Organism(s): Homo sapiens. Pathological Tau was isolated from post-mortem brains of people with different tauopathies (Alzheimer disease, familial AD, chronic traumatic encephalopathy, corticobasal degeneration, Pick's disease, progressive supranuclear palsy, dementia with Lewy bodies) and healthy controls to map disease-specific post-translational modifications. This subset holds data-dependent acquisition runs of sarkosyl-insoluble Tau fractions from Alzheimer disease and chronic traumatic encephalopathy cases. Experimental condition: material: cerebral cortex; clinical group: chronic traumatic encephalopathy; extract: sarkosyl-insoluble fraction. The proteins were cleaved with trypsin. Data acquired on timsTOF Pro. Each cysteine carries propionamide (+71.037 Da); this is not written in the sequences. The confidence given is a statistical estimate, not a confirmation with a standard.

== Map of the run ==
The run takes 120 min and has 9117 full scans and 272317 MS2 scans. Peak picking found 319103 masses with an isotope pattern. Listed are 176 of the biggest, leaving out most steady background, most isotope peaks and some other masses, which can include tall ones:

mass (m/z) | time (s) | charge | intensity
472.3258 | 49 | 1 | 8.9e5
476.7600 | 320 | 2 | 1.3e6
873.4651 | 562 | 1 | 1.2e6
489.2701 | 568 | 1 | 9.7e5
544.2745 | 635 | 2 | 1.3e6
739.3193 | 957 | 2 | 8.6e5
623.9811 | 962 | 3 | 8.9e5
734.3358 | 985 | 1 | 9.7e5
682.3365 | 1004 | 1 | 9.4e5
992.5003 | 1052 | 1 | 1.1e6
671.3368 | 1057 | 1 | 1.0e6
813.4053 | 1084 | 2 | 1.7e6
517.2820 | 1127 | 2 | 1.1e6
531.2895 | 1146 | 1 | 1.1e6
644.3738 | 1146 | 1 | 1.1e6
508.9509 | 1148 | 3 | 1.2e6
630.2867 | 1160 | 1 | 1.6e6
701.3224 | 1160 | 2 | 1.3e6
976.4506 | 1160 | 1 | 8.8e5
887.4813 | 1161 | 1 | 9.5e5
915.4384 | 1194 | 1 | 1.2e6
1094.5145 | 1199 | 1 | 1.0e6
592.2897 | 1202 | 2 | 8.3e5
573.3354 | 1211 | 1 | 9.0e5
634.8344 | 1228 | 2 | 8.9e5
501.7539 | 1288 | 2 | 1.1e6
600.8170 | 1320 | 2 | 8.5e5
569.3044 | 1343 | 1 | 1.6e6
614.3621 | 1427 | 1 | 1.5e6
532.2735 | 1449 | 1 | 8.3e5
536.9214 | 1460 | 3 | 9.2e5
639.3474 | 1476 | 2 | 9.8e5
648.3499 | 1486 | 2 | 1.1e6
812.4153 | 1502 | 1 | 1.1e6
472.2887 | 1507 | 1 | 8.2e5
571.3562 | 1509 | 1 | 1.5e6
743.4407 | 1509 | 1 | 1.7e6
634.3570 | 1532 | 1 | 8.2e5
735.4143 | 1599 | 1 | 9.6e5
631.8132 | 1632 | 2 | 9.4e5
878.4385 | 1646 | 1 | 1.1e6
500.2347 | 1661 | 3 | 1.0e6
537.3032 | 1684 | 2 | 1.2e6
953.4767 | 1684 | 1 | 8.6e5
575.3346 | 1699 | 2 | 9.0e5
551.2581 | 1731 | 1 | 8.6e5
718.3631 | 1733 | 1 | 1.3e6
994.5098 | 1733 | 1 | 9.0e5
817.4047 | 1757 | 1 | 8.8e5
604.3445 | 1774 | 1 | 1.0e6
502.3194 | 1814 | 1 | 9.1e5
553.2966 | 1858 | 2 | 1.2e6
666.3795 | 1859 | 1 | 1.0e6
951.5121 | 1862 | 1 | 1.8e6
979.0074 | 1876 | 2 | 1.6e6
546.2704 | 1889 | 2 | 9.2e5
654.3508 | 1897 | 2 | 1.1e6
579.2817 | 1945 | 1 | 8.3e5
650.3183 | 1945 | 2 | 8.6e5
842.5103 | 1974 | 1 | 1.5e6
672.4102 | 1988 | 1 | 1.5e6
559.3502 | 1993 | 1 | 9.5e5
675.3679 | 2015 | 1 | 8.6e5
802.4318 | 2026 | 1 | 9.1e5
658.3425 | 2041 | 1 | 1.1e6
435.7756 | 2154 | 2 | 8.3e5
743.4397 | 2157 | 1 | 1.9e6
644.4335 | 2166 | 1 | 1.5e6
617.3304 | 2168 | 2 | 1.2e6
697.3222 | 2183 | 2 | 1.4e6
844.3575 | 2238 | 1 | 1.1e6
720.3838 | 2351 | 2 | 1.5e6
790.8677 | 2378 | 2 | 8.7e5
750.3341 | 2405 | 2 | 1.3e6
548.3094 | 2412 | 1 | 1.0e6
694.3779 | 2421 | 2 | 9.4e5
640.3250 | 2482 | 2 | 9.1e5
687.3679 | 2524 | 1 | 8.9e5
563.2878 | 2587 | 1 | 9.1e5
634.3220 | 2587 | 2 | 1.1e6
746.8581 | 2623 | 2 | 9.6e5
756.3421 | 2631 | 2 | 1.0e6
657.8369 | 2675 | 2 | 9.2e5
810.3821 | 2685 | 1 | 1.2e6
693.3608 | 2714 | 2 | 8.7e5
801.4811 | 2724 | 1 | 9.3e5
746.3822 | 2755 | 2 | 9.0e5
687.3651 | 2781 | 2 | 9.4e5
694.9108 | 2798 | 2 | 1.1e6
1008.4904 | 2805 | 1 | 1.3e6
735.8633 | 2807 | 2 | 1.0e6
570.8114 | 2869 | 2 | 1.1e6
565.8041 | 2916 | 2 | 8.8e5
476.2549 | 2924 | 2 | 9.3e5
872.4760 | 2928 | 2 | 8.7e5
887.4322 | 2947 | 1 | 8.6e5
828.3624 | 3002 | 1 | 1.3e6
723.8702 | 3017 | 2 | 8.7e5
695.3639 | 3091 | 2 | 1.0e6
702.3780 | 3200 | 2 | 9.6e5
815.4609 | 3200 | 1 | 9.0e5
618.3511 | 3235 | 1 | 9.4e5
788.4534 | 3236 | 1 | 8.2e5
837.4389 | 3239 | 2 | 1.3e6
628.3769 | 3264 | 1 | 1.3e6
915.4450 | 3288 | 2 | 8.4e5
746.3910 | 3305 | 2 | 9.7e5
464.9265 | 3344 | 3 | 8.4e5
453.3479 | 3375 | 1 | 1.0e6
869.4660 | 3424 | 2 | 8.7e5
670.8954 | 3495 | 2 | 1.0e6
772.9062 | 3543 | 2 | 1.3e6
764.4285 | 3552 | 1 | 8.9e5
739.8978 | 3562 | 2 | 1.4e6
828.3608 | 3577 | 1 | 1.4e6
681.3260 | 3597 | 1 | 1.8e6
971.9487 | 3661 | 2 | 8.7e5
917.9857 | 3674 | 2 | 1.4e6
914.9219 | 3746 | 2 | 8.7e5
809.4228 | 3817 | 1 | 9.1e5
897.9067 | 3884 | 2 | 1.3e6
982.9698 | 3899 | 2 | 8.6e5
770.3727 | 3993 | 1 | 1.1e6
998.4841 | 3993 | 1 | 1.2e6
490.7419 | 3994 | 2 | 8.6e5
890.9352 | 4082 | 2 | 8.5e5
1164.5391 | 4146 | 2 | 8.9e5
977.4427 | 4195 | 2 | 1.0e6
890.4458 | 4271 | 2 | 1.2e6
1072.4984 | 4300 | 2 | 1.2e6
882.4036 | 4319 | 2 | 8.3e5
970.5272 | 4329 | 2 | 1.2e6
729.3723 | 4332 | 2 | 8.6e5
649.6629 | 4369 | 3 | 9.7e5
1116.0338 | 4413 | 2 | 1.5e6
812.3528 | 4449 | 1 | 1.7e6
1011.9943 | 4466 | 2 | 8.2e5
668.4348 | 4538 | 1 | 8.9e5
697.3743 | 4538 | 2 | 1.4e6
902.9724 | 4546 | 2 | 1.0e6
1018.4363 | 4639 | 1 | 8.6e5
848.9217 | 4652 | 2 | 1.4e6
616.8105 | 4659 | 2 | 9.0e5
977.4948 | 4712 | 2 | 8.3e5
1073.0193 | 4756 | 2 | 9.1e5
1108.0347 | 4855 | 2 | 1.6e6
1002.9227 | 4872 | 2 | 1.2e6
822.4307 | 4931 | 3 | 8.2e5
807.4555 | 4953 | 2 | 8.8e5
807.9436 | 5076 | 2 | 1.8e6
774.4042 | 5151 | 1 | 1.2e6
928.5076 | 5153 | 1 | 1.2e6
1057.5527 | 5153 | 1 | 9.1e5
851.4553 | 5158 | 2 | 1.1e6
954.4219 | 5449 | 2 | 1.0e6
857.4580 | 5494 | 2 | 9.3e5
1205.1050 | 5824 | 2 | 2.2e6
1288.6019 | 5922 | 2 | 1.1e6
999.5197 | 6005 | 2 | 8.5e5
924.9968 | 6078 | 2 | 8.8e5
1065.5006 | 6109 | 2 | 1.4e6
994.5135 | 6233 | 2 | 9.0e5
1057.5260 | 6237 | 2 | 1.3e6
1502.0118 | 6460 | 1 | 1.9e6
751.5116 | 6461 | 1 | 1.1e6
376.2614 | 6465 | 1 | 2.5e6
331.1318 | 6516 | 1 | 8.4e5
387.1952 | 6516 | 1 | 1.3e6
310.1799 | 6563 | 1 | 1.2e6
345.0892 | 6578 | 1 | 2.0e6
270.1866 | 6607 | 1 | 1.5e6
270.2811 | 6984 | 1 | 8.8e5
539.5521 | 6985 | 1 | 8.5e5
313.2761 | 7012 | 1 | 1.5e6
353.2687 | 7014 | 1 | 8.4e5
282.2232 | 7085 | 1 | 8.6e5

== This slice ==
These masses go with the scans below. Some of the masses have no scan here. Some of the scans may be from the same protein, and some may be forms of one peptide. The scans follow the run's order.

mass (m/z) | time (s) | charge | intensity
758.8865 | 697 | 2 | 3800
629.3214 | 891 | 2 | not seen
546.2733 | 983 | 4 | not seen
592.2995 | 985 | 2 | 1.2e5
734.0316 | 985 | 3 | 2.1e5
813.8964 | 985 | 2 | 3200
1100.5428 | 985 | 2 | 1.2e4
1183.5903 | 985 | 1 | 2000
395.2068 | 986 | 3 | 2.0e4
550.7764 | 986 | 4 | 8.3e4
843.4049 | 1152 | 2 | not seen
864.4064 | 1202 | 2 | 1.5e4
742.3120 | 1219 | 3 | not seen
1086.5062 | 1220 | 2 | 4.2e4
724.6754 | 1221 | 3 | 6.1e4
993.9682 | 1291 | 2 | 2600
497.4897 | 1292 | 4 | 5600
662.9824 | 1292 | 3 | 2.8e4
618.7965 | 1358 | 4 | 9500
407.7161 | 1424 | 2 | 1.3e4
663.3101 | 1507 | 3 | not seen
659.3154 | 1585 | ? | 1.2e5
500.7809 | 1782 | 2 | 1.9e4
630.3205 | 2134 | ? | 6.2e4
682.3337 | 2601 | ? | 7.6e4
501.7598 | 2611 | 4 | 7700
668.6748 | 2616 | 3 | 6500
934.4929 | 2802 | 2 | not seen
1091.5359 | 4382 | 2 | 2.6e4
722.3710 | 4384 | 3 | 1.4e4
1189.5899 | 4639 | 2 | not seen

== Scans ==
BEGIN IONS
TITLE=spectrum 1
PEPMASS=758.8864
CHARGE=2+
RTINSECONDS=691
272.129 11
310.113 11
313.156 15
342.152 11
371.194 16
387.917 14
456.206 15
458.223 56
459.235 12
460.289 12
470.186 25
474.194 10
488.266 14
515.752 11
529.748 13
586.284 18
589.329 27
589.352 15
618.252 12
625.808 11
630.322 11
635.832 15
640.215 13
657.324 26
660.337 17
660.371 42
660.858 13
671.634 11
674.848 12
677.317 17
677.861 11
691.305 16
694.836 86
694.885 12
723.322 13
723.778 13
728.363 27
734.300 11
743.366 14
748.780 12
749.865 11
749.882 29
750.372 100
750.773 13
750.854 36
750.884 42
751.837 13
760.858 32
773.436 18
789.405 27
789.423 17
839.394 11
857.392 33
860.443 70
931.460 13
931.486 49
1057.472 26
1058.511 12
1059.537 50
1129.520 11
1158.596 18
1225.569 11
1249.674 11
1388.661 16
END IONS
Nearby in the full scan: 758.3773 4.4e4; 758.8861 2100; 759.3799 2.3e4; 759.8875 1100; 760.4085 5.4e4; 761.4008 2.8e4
Best hit: KDDVQAAEAEANKK (99%)
Protein: Neuromodulin (GAP43, P17677)
Peak identities: 750.372 p-NH3^2, 694.836 y13^2, 860.443 y8, 458.223 b4, 1059.537 y10, 931.486 y9, 660.371 y6, 857.392 b8, 749.882 p-H2O^2, 789.405 y7, 589.329 y5, 728.363 b7, 1057.472 b10, 657.324 b6, 1158.596 y11, 586.284 b5, 677.317 b13-NH3^2, 1388.661 y13, 456.206 b9-NH3^2, 460.289 y4, 839.394 b8-H2O

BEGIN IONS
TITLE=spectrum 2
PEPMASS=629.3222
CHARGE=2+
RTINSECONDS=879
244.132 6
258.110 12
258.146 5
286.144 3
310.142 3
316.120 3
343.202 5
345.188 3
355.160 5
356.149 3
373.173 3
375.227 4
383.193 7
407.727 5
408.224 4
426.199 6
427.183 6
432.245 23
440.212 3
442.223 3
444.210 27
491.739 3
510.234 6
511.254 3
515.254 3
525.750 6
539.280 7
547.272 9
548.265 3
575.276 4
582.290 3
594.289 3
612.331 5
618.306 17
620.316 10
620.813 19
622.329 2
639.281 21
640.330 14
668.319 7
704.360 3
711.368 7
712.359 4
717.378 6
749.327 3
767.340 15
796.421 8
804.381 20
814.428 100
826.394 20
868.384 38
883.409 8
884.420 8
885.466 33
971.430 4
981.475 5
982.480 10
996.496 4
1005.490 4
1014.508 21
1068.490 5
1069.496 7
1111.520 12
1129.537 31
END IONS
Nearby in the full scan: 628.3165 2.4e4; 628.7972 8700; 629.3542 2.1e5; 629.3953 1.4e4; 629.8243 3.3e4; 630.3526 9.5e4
Best hit: KDEAPVADGVEK (99%)
Protein: Neuromodulin (GAP43, P17677)
Peak identities: 814.428 y8, 885.466 y9, 1129.537 y11, 444.210 b4, 432.245 y4, 1014.508 y10, 826.394 b8, 620.813 p-NH3^2, 618.306 y6, 640.330 b6, 1111.520 b11, 620.316 p-H2O^2, 982.480 b10, 547.272 y5, 884.420 b9 isotope, 883.409 b9, 796.421 y8-H2O, 383.193 internal-PVAD, 539.280 internal-PVADGV, 711.368 b7, 244.132 b2, 717.378 y7, 427.183 b4-NH3, 426.199 b4-H2O, 258.146 y2-H2O, 612.331 a6, 355.160 b3-H2O, 375.227 y3, 996.496 y10-H2O, 373.173 b3, 491.739 b10^2, 356.149 b3-NH3, 440.212 internal-PVADG, 622.329 b6-H2O

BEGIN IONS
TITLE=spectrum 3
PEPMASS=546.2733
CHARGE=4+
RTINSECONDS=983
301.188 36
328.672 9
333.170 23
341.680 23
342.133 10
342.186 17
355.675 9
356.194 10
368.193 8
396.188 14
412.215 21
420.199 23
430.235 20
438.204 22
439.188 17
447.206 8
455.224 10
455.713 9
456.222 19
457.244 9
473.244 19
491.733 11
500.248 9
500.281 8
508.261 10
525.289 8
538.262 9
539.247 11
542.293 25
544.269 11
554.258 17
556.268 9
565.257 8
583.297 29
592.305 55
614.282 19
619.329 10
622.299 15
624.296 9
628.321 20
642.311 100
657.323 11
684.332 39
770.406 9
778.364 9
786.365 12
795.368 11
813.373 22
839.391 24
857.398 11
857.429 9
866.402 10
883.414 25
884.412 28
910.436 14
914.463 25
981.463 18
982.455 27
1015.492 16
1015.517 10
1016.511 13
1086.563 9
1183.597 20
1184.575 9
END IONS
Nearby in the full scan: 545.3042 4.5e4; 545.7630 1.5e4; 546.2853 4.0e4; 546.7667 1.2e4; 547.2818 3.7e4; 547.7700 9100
Best hit: KGEGTT[Dehydrated]TAEAAPATGSKPDEPGK (40%); KGEGT[Dehydrated]TTAEAAPATGSKPDEPGK (30%); KGE[Dehydrated]GTTTAEAAPATGSKPDEPGK (15%)
Too few site-determining ions to place the modification firmly.
Protein: Neuromodulin (GAP43, P17677)
Peak identities for the first candidate: 642.311 y6, 592.305 y12^2, 301.188 y3, 583.297 y12-H2O^2, 982.455 b11-NH3, 914.463 y9, 542.293 internal-PATGSK, 839.391 b9-H2O, 420.199 b9-H2O^2, 412.215 y4-H2O, 1183.597 y12, 430.235 y4, 473.244 b5, 981.463 b11-H2O, 910.436 b10-H2O, 657.323 b7, 857.398 b9, 491.733 b11-NH3^2, 539.247 b6-NH3, 508.261 y10^2, 455.224 b5-H2O, 342.133 internal-PDE, 1015.517 y10, 770.406 y7, 538.262 b6-H2O, 624.296 y6-H2O, 355.675 b8-H2O^2, 1086.563 y11, 857.429 y8, 500.248 b11^2, 455.713 b10-H2O^2, 556.268 b6

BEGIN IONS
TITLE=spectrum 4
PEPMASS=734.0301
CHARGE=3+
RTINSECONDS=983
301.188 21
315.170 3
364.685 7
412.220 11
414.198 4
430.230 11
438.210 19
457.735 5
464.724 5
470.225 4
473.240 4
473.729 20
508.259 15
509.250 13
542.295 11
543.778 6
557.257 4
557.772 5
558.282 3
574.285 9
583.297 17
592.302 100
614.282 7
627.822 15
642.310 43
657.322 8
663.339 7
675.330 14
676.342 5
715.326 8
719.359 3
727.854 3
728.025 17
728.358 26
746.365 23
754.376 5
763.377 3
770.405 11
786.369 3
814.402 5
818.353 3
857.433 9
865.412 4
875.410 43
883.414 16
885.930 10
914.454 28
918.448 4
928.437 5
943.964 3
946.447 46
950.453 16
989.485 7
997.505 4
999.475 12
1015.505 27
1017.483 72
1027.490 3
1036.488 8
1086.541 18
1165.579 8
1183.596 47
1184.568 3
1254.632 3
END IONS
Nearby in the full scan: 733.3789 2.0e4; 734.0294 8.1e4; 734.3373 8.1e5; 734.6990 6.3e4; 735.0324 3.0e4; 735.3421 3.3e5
Best hit: KGEGTTTAEAAPATGSKPDEPGK (99%)
Protein: Neuromodulin (GAP43, P17677)
Peak identities: 592.302 y12^2, 1017.483 b11, 1183.596 y12, 946.447 b10, 875.410 b9, 642.310 y6, 914.454 y9, 1015.505 y10, 728.358 p-NH3^3, 746.365 b8, 301.188 y3, 473.729 b10^2, 438.210 b9^2, 1086.541 y11, 583.297 y12-H2O^2, 728.025 p-H2O^3, 950.453 b20^2, 508.259 y10^2, 627.822 y13^2, 675.330 b7, 509.250 b11^2, 999.475 b11-H2O, 430.230 y4, 412.220 y4-H2O, 770.405 y7, 542.295 internal-PATGSK, 885.930 b19^2, 857.433 y8, 574.285 b6, 657.322 b7-H2O, 1036.488 y22^2, 1165.579 y12-H2O, 989.485 a11, 364.685 b8-H2O^2, 663.339 y14^2, 543.778 y11^2, 464.724 b10-H2O^2, 754.376 y16-H2O^2, 928.437 b10-H2O, 457.735 y9^2, 557.772 b12^2, 473.240 b5, 414.198 internal-PATGS, 557.257 b6-NH3, 470.225 internal-KPDE, 997.505 y10-H2O, 918.448 a10, 1254.632 y13, 1027.490 b22^2, 315.170 b3, 727.854 y15^2, 763.377 y16^2

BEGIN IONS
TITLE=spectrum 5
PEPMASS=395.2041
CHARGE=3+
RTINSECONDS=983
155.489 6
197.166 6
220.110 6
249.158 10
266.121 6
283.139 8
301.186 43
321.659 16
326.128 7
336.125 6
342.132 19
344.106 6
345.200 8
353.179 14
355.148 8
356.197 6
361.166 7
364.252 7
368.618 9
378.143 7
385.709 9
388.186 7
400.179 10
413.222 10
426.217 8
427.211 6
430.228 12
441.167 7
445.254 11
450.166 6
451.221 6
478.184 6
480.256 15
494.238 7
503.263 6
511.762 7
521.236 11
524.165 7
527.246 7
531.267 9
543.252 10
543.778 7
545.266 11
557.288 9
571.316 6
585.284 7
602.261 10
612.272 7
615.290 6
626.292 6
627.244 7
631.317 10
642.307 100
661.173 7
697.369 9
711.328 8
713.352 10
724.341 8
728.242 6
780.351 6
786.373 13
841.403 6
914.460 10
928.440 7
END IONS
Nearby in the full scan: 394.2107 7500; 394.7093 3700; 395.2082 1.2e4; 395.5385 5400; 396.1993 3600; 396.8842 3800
Against scan 4, the neutral mass is about 1016.48 Da lighter. The two peak together, so the shorter may have broken off the longer in the ion source. Recurring here: that scan's y3, y4, y6, y9 and y11^2.
Best hit: PATGSKPDEPGK (99%)
Protein: Neuromodulin (GAP43, P17677)
Peak identities: 642.307 y6, 301.186 y3, 342.132 internal-PDE, 321.659 y6^2, 430.228 y4, 545.266 y5, 914.460 y9, 385.709 y7^2, 527.246 y5-H2O, 543.778 y11^2

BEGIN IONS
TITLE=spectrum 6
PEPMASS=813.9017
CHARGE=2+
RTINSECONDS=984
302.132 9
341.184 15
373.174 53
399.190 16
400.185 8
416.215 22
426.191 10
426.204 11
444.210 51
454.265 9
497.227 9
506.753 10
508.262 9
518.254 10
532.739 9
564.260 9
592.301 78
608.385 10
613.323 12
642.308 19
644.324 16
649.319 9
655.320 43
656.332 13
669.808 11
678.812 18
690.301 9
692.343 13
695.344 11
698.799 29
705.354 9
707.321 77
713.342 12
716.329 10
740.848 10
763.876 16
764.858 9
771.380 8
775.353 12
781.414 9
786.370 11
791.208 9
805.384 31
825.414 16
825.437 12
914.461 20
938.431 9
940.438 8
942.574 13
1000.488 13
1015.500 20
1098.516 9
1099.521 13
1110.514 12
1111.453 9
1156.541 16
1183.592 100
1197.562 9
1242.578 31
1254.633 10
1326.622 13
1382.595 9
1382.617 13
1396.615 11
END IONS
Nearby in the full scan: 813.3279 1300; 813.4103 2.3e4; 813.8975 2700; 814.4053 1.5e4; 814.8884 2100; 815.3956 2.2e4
Against scan 4, this peptide measures about 573.28 Da lighter. The two peak together, so the shorter may have broken off the longer in the ion source. Recurring here: scan 4's y6, y9, y10, y10^2, y12, y12^2 and y13. Moved by the same mass, divided by the ion's charge: scan 4's b9 to 302.132 (b3 here), b10 to 373.174 (b4 here), b11 to 444.210 (b5 here), b22^2 to 740.848 (b16^2 here).
Best hit: TAEAAPATGSKPDEPGK (99%)
Protein: Neuromodulin (GAP43, P17677)
Peak identities: 1183.592 y12, 592.301 y12^2, 373.174 b4, 444.210 b5, 805.384 p-NH3^2, 416.215 a5, 1015.500 y10, 914.461 y9, 642.308 y6, 341.184 internal-KPD, 1326.622 b14, 713.342 b8, 426.204 b5-H2O, 695.344 b8-H2O, 1254.633 y13, 740.848 b16^2, 1197.562 b13, 302.132 b3, 508.262 y10^2

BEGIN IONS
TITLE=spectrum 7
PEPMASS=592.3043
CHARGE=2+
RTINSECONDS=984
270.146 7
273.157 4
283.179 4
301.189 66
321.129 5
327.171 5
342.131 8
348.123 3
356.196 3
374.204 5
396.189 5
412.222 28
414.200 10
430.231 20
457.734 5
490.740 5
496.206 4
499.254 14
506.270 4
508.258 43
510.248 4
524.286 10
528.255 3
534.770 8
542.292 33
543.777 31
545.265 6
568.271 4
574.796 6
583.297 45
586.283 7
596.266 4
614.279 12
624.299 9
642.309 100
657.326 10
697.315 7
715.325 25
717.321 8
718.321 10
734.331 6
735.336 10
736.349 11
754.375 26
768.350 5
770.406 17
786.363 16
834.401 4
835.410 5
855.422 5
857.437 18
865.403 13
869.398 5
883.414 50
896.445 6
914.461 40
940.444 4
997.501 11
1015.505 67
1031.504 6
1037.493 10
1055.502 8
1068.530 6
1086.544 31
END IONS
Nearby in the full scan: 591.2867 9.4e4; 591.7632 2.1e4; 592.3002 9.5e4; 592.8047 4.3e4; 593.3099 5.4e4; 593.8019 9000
The same neutral mass as scan 5, at another charge and at about the same time. The peaks in common include that scan's y3, y4, y5, y6, y9 and y11^2.
Best hit: PATGSKPDEPGK (99%)
Protein: Neuromodulin (GAP43, P17677)
Peak identities: 642.309 y6, 1015.505 y10, 301.189 y3, 883.414 b9, 583.297 p-H2O^2, 508.258 y10^2, 914.461 y9, 542.292 b6, 1086.544 y11, 543.777 y11^2, 412.222 y4-H2O, 754.375 b8, 430.231 y4, 857.437 y8, 770.406 y7, 499.254 y10-H2O^2, 865.403 b9-H2O, 997.501 y10-H2O, 414.200 b5, 524.286 b6-H2O, 1037.493 b11, 624.299 y6-H2O, 534.770 y11-H2O^2, 342.131 internal-PDE, 270.146 b3, 1068.530 y11-H2O, 896.445 y9-H2O, 545.265 y5, 396.189 b5-H2O, 374.204 internal-TGSK, 490.740 b10^2, 855.422 a9, 327.171 b4, 457.734 y9^2, 283.179 y3-H2O, 496.206 internal-PDEPG, 273.157 internal-GSK, 510.248 b11-H2O^2

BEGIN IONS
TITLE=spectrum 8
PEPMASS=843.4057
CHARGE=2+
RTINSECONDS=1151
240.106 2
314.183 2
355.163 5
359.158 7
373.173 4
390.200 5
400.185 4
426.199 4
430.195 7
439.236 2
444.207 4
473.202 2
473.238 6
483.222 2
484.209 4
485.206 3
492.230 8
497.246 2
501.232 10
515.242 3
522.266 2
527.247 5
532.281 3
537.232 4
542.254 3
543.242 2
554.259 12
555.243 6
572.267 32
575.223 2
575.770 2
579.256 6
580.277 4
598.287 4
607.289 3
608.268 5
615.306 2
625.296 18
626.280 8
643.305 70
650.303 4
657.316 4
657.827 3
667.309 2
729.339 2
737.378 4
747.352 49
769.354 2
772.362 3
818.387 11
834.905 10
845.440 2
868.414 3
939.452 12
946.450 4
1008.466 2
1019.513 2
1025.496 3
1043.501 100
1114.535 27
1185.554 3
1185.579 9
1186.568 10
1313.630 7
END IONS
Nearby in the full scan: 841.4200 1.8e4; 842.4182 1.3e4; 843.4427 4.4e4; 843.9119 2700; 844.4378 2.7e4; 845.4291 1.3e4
Best hit: AATEQAAPQAPASSEEK (99%)
Protein: Neuromodulin (GAP43, P17677)
Peak identities: 1043.501 y10, 643.305 b7, 747.352 y7, 572.267 b6, 1114.535 y11, 625.296 b7-H2O, 554.259 b6-H2O, 939.452 b10, 818.387 y8, 501.232 b5, 1185.579 y12, 492.230 y4, 626.280 b7-NH3, 359.158 internal-TEQ, 1313.630 y13, 430.195 internal-ATEQ, 579.256 y5, 555.243 b6-NH3, 473.238 a5, 355.163 b4-H2O, 657.316 y13^2, 946.450 y9, 400.185 internal-EQAA, 373.173 b4, 650.303 y6, 484.209 b5-NH3, 772.362 y15^2, 868.414 b9, 1025.496 y10-H2O, 729.339 y7-H2O, 483.222 b5-H2O, 615.306 a7

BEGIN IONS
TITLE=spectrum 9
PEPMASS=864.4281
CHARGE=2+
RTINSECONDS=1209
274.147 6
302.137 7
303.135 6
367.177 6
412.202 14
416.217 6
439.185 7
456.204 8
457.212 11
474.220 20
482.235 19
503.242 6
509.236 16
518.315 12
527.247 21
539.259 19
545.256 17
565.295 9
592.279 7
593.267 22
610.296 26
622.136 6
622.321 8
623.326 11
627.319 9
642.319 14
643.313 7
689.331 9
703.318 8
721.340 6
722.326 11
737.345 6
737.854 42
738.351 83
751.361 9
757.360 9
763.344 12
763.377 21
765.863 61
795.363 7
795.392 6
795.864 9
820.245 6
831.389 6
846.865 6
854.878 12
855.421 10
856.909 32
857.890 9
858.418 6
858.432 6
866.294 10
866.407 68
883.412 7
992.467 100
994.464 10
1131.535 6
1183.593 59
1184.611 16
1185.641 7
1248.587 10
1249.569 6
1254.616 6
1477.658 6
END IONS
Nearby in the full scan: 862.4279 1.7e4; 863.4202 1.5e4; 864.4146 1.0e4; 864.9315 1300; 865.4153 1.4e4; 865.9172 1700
Relative to scan 4, the neutral mass is about 472.23 Da lighter. Recurring here: that scan's y16^2. Moved by the same mass: that scan's b10 to 474.220 (b5 here), b11 to 545.256 (b6 here).
Best hit: TTAEAAPATGSKPDEPGK (75%)
Protein: Neuromodulin (GAP43, P17677), if the peptide is right
Peak identities: 1183.593 b13, 527.247 b6-H2O, 763.377 y16^2, 474.220 b5, 545.256 b6, 855.421 p-H2O^2, 456.204 b5-H2O

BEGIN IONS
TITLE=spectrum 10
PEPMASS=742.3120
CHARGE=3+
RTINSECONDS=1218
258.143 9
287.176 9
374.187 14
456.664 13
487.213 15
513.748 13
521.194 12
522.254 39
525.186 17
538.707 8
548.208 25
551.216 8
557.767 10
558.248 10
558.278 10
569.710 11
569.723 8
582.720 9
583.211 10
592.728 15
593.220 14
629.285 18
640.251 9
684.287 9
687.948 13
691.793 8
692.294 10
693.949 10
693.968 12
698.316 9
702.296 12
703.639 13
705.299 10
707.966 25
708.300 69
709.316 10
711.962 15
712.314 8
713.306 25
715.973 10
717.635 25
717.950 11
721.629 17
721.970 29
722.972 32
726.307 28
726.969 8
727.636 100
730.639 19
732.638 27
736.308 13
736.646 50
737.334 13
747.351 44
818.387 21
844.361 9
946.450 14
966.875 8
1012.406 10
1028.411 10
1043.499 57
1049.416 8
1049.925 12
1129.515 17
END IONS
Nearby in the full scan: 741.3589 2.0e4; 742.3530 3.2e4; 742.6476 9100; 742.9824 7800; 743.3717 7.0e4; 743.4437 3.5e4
Best hit: KGEGDAATEQAAPQAPASSEEK and an iron(III) ion in place of three protons (+52.911 Da), position not fixed by the fragments (40%)
Protein: Neuromodulin (GAP43, P17677), if the peptide is right
Peak identities: 1043.499 y10, 736.646 p-NH3^3, 747.351 y7, 522.254 y10^2, 713.306 b8-NH3, 818.387 y8, 629.285 b7, 487.213 b5, 374.187 y7^2, 946.450 y9, 736.308 p-H2O^3, 513.748 y10-NH3^2, 583.211 b12-NH3^2, 557.767 y11^2, 558.248 b6, 640.251 b13^2, 582.720 b12-H2O^2, 258.143 y2-H2O, 287.176 a3, 712.314 b8-H2O, 966.875 b20-NH3^2

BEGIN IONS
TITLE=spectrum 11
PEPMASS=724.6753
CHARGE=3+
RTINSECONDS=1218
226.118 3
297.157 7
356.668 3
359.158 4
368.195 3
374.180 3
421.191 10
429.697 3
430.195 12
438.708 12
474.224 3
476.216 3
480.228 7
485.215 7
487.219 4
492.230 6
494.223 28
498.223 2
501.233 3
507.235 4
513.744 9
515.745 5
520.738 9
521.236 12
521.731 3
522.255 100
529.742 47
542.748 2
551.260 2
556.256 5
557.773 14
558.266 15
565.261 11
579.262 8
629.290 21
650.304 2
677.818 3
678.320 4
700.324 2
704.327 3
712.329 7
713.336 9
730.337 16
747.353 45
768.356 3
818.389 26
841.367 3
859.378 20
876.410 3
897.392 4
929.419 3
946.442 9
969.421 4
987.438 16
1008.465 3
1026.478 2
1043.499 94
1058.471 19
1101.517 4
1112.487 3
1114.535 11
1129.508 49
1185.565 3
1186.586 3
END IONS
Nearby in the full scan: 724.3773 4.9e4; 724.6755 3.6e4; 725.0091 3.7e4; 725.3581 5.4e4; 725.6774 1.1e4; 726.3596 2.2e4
Relative to scan 8, the neutral mass is about 486.21 Da heavier. The peaks in common include that scan's y5, y6, y7, y8, y9, y10, y11 and y12. Shifted by that mass: that scan's b4 to 859.378 (b9 here), b5 to 987.438 (b10 here), b6 to 1058.471 (b11 here), b7 to 1129.508 (b12 here).
Best hit: KGEGDAATEQAAPQAPASSEEK (99%)
Protein: Neuromodulin (GAP43, P17677)
Peak identities: 522.255 y10^2, 1043.499 y10, 1129.508 b12, 529.742 b11^2, 747.353 y7, 494.223 b10^2, 818.389 y8, 629.290 b7, 859.378 b9, 1058.471 b11, 730.337 b8, 987.438 b10, 557.773 y11^2, 430.195 b9^2, 1114.535 y11, 565.261 b12^2, 421.191 b9-H2O^2, 513.744 y10-NH3^2, 520.738 b11-H2O^2, 946.442 y9, 713.336 b15^2, 579.262 y5, 712.329 b8-H2O, 485.215 b10-H2O^2, 297.157 b3-H2O, 492.230 y4, 556.256 b12-H2O^2, 678.320 b14^2 isotope, 1101.517 a12, 969.421 b10-H2O, 359.158 internal-TEQ, 487.219 b5, 368.195 internal-QAAP, 226.118 internal-PQ, 1112.487 b12-NH3, 374.180 y7^2, 1185.565 y12, 841.367 b9-H2O, 929.419 y19^2, 474.224 y4-H2O, 356.668 b8-H2O^2, 704.327 b15-H2O^2, 677.818 b14^2, 650.304 y6, 1026.478 y10-NH3

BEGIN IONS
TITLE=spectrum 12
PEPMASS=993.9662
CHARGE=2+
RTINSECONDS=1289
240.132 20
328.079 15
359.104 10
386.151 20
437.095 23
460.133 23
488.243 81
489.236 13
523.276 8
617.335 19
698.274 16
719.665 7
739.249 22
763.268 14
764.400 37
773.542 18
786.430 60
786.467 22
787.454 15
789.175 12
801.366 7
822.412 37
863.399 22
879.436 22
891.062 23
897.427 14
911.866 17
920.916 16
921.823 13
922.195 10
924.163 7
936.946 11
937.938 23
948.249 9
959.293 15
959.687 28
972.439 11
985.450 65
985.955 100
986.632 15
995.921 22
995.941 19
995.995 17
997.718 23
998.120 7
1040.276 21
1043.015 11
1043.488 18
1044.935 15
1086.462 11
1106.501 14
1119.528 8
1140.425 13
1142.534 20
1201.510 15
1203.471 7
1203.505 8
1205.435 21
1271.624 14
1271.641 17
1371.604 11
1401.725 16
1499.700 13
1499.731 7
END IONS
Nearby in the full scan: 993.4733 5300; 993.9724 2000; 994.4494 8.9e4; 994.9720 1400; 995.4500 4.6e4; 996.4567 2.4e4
Best hit: NDDDQKIEQDGIKPEDK (99%)
Protein: Neuromodulin (GAP43, P17677)
Peak identities: 985.955 p-NH3^2 isotope, 488.243 y4, 985.450 p-NH3^2, 786.430 y7, 764.400 y13^2, 460.133 b4, 863.399 b15^2, 879.436 y15^2, 1271.641 y11, 920.916 b16^2, 698.274 b6-H2O, 328.079 b3-NH3, 1201.510 b10, 1499.700 b13, 936.946 y16^2, 1086.462 b9, 1371.604 b12

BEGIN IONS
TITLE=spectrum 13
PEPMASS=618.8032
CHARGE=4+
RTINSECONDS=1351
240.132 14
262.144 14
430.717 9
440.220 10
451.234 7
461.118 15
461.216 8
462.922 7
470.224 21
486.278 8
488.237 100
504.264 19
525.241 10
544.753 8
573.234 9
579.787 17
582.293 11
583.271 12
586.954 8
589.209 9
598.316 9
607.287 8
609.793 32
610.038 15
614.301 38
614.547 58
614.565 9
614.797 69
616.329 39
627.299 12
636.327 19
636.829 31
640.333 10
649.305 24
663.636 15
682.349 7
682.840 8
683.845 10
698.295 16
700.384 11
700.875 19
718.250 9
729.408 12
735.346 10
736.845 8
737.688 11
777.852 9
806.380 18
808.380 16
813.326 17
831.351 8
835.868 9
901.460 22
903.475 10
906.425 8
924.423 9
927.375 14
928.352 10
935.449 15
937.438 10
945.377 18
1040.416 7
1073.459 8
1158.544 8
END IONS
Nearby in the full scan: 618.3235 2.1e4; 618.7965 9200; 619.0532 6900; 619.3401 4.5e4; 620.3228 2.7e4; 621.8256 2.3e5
Best hit: QVEKN[Deamidated]DDDQKIEQDGIKPEDK (80%)
Protein: Neuromodulin (GAP43, P17677), if the peptide is right
Peak identities: 488.237 y4, 614.797 p-NH3^4 isotope, 614.547 p-NH3^4, 616.329 y5, 614.301 p-H2O^4, 649.305 b11-NH3^2, 901.460 y8, 470.224 y4-H2O, 636.327 y11^2, 945.377 b8, 813.326 b7-NH3, 579.787 y10^2, 698.295 b6-NH3, 461.118 internal-N[Deamidated]DDD, 262.144 y2, 927.375 b8-H2O, 583.271 b5-NH3, 729.408 y6, 700.384 y12^2, 582.293 b5-H2O, 737.688 b19^3, 928.352 b8-NH3, 777.852 b13-NH3^2, 598.316 y5-H2O, 1073.459 b9, 1158.544 y10, 451.234 y8^2

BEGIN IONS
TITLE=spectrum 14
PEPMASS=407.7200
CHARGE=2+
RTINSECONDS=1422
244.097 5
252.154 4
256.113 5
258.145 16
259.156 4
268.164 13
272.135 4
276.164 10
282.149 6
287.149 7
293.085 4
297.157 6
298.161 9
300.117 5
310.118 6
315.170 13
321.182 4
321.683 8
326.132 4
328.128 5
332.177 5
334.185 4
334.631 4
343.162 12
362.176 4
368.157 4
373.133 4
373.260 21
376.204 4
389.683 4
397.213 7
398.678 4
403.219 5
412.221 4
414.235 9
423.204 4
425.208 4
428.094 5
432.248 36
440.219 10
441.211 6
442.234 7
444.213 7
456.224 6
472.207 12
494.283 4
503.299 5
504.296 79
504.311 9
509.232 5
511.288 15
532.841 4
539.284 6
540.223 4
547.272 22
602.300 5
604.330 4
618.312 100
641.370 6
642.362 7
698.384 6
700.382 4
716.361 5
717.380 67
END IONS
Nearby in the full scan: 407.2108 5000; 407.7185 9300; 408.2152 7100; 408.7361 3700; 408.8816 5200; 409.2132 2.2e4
Compared with scan 2, this peptide measures about 443.20 Da lighter. The peaks in common include scan 2's y4, y5, y6 and y7. Shifted by that mass: scan 2's b7 to 268.164 (b3 here), b10 to 539.284 (b6 here).
Best hit: PVADGVEK (99%)
Protein: Neuromodulin (GAP43, P17677)
Peak identities: 618.312 y6, 717.380 y7, 432.248 y4, 547.272 y5, 258.145 y2-H2O, 511.288 a6, 268.164 b3, 343.162 internal-VADG, 440.219 b5, 414.235 y4-H2O, 539.284 b6, 412.221 a5

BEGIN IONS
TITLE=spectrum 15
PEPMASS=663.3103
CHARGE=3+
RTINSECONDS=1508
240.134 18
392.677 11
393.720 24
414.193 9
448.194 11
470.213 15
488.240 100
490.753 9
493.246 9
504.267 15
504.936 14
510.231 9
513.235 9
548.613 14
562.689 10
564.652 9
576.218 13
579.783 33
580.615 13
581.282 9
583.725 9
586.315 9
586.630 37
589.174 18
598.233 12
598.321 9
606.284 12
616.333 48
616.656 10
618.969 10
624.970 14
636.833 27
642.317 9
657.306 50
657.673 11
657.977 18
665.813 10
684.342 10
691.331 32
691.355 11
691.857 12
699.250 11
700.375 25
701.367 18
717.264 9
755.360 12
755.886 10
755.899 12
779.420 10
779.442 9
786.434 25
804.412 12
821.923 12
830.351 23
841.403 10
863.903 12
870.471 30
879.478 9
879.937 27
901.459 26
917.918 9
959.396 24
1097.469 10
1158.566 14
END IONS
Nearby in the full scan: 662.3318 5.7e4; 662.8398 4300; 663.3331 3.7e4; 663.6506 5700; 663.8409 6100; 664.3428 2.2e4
Compared with scan 12, the neutral mass is about 0.99 Da heavier. The peaks in common include that scan's y4 and y7. Shifted by that mass, divided by the ion's charge: that scan's b15^2 to 863.903.
Best hit: N[Deamidated]DDDQKIEQDGIKPEDK (95%)
Protein: Neuromodulin (GAP43, P17677)
Peak identities: 488.240 y4, 657.306 p-H2O^3, 616.333 y5, 579.783 y10^2, 901.459 y8, 700.375 y12^2, 786.434 y7, 393.720 y7^2, 959.396 b8, 830.351 b7, 589.174 b5, 1158.566 y10, 821.923 y14^2, 691.857 y12-NH3^2, 863.903 b15^2, 699.250 b6-H2O, 755.886 y13-NH3^2, 717.264 b6, 598.321 y5-H2O

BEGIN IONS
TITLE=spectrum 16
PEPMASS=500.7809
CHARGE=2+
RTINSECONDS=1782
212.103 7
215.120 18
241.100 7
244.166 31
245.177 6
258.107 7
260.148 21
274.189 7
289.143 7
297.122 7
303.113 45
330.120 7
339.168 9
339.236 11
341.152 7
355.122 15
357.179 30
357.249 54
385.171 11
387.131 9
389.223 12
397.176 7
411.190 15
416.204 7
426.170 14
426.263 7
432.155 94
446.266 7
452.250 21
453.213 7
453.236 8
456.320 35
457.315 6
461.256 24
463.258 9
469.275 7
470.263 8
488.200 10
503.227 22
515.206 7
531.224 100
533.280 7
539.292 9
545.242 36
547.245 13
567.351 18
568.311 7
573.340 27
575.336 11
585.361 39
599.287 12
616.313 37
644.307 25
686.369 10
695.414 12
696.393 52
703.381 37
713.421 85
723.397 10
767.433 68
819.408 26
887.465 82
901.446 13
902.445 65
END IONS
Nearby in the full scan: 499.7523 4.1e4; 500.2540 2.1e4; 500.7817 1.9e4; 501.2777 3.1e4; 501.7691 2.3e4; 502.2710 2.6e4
Best hit: ICQEVLPK (99%)
Protein: Protein NipSnap homolog 2 (NIPSNAP2, O75323)
Peak identities: 531.224 internal-CQEV, 432.155 internal-CQE, 713.421 y6, 887.465 y7, 357.249 y3, 696.393 y6-NH3, 585.361 y5, 616.313 a5, 545.242 b4, 456.320 y4, 244.166 y2, 357.179 internal-QEV, 644.307 b5, 567.351 y5-H2O, 695.414 y6-H2O, 339.168 internal-QEV-H2O, 470.263 internal-QEVL, 416.204 b3

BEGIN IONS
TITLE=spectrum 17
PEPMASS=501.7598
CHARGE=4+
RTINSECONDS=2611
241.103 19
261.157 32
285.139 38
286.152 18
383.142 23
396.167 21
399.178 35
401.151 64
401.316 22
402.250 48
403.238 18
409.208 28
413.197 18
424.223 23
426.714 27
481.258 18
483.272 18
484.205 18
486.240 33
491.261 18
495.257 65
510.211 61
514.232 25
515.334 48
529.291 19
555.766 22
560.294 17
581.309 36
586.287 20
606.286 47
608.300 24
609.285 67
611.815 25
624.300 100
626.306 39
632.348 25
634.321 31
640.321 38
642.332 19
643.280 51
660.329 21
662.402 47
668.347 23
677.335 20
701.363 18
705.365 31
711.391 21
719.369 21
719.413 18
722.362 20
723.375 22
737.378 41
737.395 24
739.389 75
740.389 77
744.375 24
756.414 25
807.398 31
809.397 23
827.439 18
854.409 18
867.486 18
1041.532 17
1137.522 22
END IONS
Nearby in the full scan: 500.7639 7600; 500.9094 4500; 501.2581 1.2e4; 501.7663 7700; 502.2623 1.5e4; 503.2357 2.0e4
Best hit: LQFHNVKPECLEAYNK (99%)
Protein: Protein NipSnap homolog 2 (NIPSNAP2, O75323)
Peak identities: 624.300 y5, 739.389 b6, 495.257 y4, 401.151 internal-PEC, 643.280 internal-PECLE, 606.286 y5-H2O, 737.378 y6, 640.321 b5, 399.178 internal-FHN, 261.157 y2, 634.321 b10^2, 514.232 internal-PECL, 424.223 y3, 1137.522 y9, 711.391 a6, 719.369 y6-H2O, 722.362 b6-NH3, 867.486 b7, 413.197 internal-QFH

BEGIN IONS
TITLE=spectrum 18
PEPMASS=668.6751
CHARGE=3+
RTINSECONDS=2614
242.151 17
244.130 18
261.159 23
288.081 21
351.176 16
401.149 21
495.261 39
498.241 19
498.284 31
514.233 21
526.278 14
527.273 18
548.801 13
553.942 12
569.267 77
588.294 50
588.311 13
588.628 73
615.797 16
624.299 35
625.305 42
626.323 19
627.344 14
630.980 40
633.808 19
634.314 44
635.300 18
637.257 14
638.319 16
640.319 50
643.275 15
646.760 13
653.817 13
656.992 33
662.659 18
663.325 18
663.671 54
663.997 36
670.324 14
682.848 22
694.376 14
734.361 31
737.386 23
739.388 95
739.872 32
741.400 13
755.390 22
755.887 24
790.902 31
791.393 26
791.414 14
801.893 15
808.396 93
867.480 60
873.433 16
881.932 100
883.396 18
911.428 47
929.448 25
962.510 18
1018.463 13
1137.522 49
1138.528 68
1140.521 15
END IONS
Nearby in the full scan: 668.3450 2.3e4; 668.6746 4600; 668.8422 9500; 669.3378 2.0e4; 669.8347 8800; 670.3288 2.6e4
Same neutral mass as scan 17, in a different charge state and at about the same time. The peaks in common include scan 17's b6, b7, b10^2, y2, y4, y5, y6 and y9.
Best hit: LQFHNVKPECLEAYNK (99%)
Protein: Protein NipSnap homolog 2 (NIPSNAP2, O75323)
Peak identities: 881.932 y14^2, 739.388 b6, 808.396 y13^2, 569.267 y9^2, 588.628 y14^3 isotope, 1138.528 y9 isotope, 867.480 b7, 588.294 y14^3, 640.319 b5, 1137.522 y9, 911.428 y7, 634.314 b10^2, 625.305 b10-H2O^2, 630.980 y15^3, 495.261 y4, 624.299 y5, 739.872 y12^2, 790.902 b13^2, 498.284 a4, 929.448 b15^2, 755.887 b12^2 isotope, 737.386 y6, 261.159 y2, 755.390 b12^2, 682.848 y11^2, 514.233 internal-PECL, 401.149 internal-PEC, 662.659 p-H2O^3, 244.130 y2-NH3, 242.151 b2, 351.176 internal-HNV, 873.433 y14-NH3^2, 643.275 internal-PECLE, 526.278 b4

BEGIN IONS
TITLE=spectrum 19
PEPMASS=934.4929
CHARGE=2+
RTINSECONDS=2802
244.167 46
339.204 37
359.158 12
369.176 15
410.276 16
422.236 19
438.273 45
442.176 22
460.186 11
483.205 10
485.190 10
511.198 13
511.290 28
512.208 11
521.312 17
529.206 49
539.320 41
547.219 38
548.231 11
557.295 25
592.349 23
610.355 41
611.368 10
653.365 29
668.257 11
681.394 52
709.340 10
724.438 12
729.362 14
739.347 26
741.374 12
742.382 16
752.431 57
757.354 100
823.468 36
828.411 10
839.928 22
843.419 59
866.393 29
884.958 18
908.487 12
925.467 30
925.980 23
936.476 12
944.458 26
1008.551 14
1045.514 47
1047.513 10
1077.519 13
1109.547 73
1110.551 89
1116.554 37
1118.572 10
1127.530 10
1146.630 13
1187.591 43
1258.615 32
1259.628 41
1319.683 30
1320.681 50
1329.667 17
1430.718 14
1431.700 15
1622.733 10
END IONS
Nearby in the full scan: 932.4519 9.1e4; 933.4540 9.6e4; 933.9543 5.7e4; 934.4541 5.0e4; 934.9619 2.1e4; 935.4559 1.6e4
Best hit: VPAAVTAAAATTPAAEDAAAK (99%)
Protein: Neuromodulin (GAP43, P17677)
Peak identities: 843.419 y9, 752.431 b9, 681.394 b8, 1045.514 y11, 438.273 b5, 1187.591 y13, 539.320 b6, 610.355 b7, 1259.628 y14 isotope, 339.204 b4, 1116.554 y12, 823.468 b10, 1258.615 y14, 511.290 internal-PAAVTA, 944.458 y10, 925.980 p-NH3^2, 592.349 b7-H2O, 884.958 y20^2, 521.312 b6-H2O, 1329.667 y15, 410.276 a5, 369.176 internal-PAAE, 1430.718 y16, 724.438 a9

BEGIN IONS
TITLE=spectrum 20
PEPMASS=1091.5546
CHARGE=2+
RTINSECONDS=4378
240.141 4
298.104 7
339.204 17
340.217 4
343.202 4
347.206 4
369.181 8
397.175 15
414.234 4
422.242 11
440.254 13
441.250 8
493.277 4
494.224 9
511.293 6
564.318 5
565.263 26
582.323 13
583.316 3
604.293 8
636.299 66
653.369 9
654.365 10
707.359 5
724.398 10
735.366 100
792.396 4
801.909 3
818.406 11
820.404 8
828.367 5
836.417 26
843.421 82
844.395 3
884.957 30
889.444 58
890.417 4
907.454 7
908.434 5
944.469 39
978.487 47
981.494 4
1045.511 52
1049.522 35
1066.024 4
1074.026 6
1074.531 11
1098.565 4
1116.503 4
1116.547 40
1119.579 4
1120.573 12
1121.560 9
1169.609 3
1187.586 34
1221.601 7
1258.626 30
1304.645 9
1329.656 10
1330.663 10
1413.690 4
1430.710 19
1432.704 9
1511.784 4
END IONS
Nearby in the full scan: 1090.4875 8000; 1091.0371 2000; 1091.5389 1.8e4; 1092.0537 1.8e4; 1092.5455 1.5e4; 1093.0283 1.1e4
Against scan 19, this peptide measures about 314.12 Da heavier. Shared peaks include scan 19's y10, y11, y12, y13, y14, y15, y16 and y20^2.
Best hit: QADVPAAVTAAAATTPAAEDAAAK (90%)
Protein: Neuromodulin (GAP43, P17677)
Peak identities: 735.366 b8-NH3, 843.421 y9, 636.299 b7-NH3, 1045.511 y11, 978.487 b11-NH3, 1116.547 y12, 944.469 y10, 1049.522 b12-NH3, 1187.586 y13, 884.957 y20^2, 1258.626 y14, 565.263 b6-NH3, 1430.710 y16, 339.204 internal-VPAA, 397.175 b4-NH3, 1120.573 b13-NH3, 1330.663 y15 isotope, 1329.656 y15, 494.224 b5-NH3, 604.293 y6, 907.454 b10-NH3, 1221.601 b14-NH3, 298.104 b3-NH3, 792.396 y18-NH3^2, 1119.579 b13-H2O, 1413.690 y16-NH3

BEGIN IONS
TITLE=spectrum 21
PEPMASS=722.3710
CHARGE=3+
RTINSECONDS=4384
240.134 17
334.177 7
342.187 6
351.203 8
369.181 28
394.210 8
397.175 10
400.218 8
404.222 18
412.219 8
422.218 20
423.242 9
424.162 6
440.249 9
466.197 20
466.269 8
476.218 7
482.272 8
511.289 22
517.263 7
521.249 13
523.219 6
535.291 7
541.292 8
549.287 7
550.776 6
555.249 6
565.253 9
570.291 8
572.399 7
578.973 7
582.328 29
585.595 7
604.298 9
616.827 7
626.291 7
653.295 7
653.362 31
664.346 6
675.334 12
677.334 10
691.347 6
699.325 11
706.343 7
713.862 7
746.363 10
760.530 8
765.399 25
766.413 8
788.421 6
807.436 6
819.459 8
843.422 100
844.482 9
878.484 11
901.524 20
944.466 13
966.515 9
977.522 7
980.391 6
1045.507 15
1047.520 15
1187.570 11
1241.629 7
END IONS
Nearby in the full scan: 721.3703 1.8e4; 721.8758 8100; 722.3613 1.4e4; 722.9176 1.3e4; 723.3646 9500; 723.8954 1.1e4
Compared with scan 20, this peptide measures about 17.00 Da lighter. The peaks in common include that scan's y6, y9, y10, y11 and y13.
Best hit: [Gln->pyro-Glu]-QADVPAAVTAAAATTPAAEDAAAK (90%)
Protein: Neuromodulin (GAP43, P17677)
Peak identities: 843.422 y9, 765.399 y17^2, 511.289 internal-PAAVTA, 422.218 y9^2, 240.134 internal-PAA, 1045.507 y11, 944.466 y10, 675.334 y7, 1187.570 y13, 746.363 y8, 397.175 b4, 440.249 internal-PAAVT, 565.253 b6, 604.298 y6, 476.218 b5-H2O

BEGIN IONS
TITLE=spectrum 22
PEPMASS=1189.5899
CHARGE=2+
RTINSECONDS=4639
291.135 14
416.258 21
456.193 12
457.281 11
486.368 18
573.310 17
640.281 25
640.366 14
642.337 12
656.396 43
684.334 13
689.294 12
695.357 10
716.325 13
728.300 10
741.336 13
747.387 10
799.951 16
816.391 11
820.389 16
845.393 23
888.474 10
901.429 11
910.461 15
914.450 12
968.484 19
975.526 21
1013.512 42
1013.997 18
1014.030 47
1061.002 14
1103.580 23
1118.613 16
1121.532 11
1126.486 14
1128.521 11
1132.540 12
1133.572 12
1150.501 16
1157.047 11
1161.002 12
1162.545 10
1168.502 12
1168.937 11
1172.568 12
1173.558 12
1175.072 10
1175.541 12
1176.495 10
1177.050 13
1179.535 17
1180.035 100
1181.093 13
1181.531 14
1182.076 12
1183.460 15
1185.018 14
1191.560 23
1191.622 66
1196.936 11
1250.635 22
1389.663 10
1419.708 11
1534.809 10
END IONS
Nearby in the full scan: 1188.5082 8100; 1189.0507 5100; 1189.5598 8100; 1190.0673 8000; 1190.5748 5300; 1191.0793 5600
Best hit: no peptide assigned

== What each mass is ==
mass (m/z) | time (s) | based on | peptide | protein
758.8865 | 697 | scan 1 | KDDVQAAEAEANKK | GAP43
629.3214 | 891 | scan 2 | KDEAPVADGVEK | GAP43
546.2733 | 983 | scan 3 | KGEGTT[Dehydrated]TAEAAPATGSKPDEPGK (site uncertain) | GAP43
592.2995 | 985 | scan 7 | PATGSKPDEPGK | GAP43
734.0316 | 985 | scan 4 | KGEGTTTAEAAPATGSKPDEPGK | GAP43
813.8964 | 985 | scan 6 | TAEAAPATGSKPDEPGK | GAP43
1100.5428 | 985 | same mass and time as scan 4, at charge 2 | KGEGTTTAEAAPATGSKPDEPGK | GAP43
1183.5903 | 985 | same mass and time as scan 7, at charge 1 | PATGSKPDEPGK | GAP43
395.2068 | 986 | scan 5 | PATGSKPDEPGK | GAP43
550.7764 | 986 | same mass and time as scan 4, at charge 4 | KGEGTTTAEAAPATGSKPDEPGK | GAP43
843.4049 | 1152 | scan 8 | AATEQAAPQAPASSEEK | GAP43
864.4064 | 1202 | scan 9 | TTAEAAPATGSKPDEPGK (uncertain) | GAP43, if the peptide is right
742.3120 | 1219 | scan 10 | KGEGDAATEQAAPQAPASSEEK, carrying an iron(III) ion in place of three protons (+52.911 Da) at an undetermined site (only a guess) | GAP43, if the peptide is right
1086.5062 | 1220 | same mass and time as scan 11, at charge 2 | KGEGDAATEQAAPQAPASSEEK | GAP43
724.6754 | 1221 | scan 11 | KGEGDAATEQAAPQAPASSEEK | GAP43
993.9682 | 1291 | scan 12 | NDDDQKIEQDGIKPEDK | GAP43
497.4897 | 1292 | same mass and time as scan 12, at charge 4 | NDDDQKIEQDGIKPEDK | GAP43
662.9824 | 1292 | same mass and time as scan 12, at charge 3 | NDDDQKIEQDGIKPEDK | GAP43
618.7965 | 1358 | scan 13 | QVEKN[Deamidated]DDDQKIEQDGIKPEDK (uncertain) | GAP43, if the peptide is right
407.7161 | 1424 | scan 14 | PVADGVEK | GAP43
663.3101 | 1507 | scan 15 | N[Deamidated]DDDQKIEQDGIKPEDK | GAP43
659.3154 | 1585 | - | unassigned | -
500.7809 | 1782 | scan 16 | ICQEVLPK | NIPSNAP2
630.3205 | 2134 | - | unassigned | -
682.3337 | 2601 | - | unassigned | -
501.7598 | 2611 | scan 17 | LQFHNVKPECLEAYNK | NIPSNAP2
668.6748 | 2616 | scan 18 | LQFHNVKPECLEAYNK | NIPSNAP2
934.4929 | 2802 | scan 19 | VPAAVTAAAATTPAAEDAAAK | GAP43
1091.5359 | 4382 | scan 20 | QADVPAAVTAAAATTPAAEDAAAK | GAP43
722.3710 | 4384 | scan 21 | [Gln->pyro-Glu]-QADVPAAVTAAAATTPAAEDAAAK | GAP43
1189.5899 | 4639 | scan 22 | unassigned | -

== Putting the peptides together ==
- Scans 1, 2, 3, 4, 5, 6, 7, 8, 11, 12, 14, 15, 19, 20 and 21: 11 peptides of Neuromodulin (GAP43, P17677). These scans cover residues 14-30, 56-103, 113-134 and 167-190 of its 238 residues. Scans 9, 10 and 13 may belong here too.
- Scans 16, 17 and 18: 2 peptides of Protein NipSnap homolog 2 (NIPSNAP2, O75323). These scans cover residues 76-99 of its 286 residues.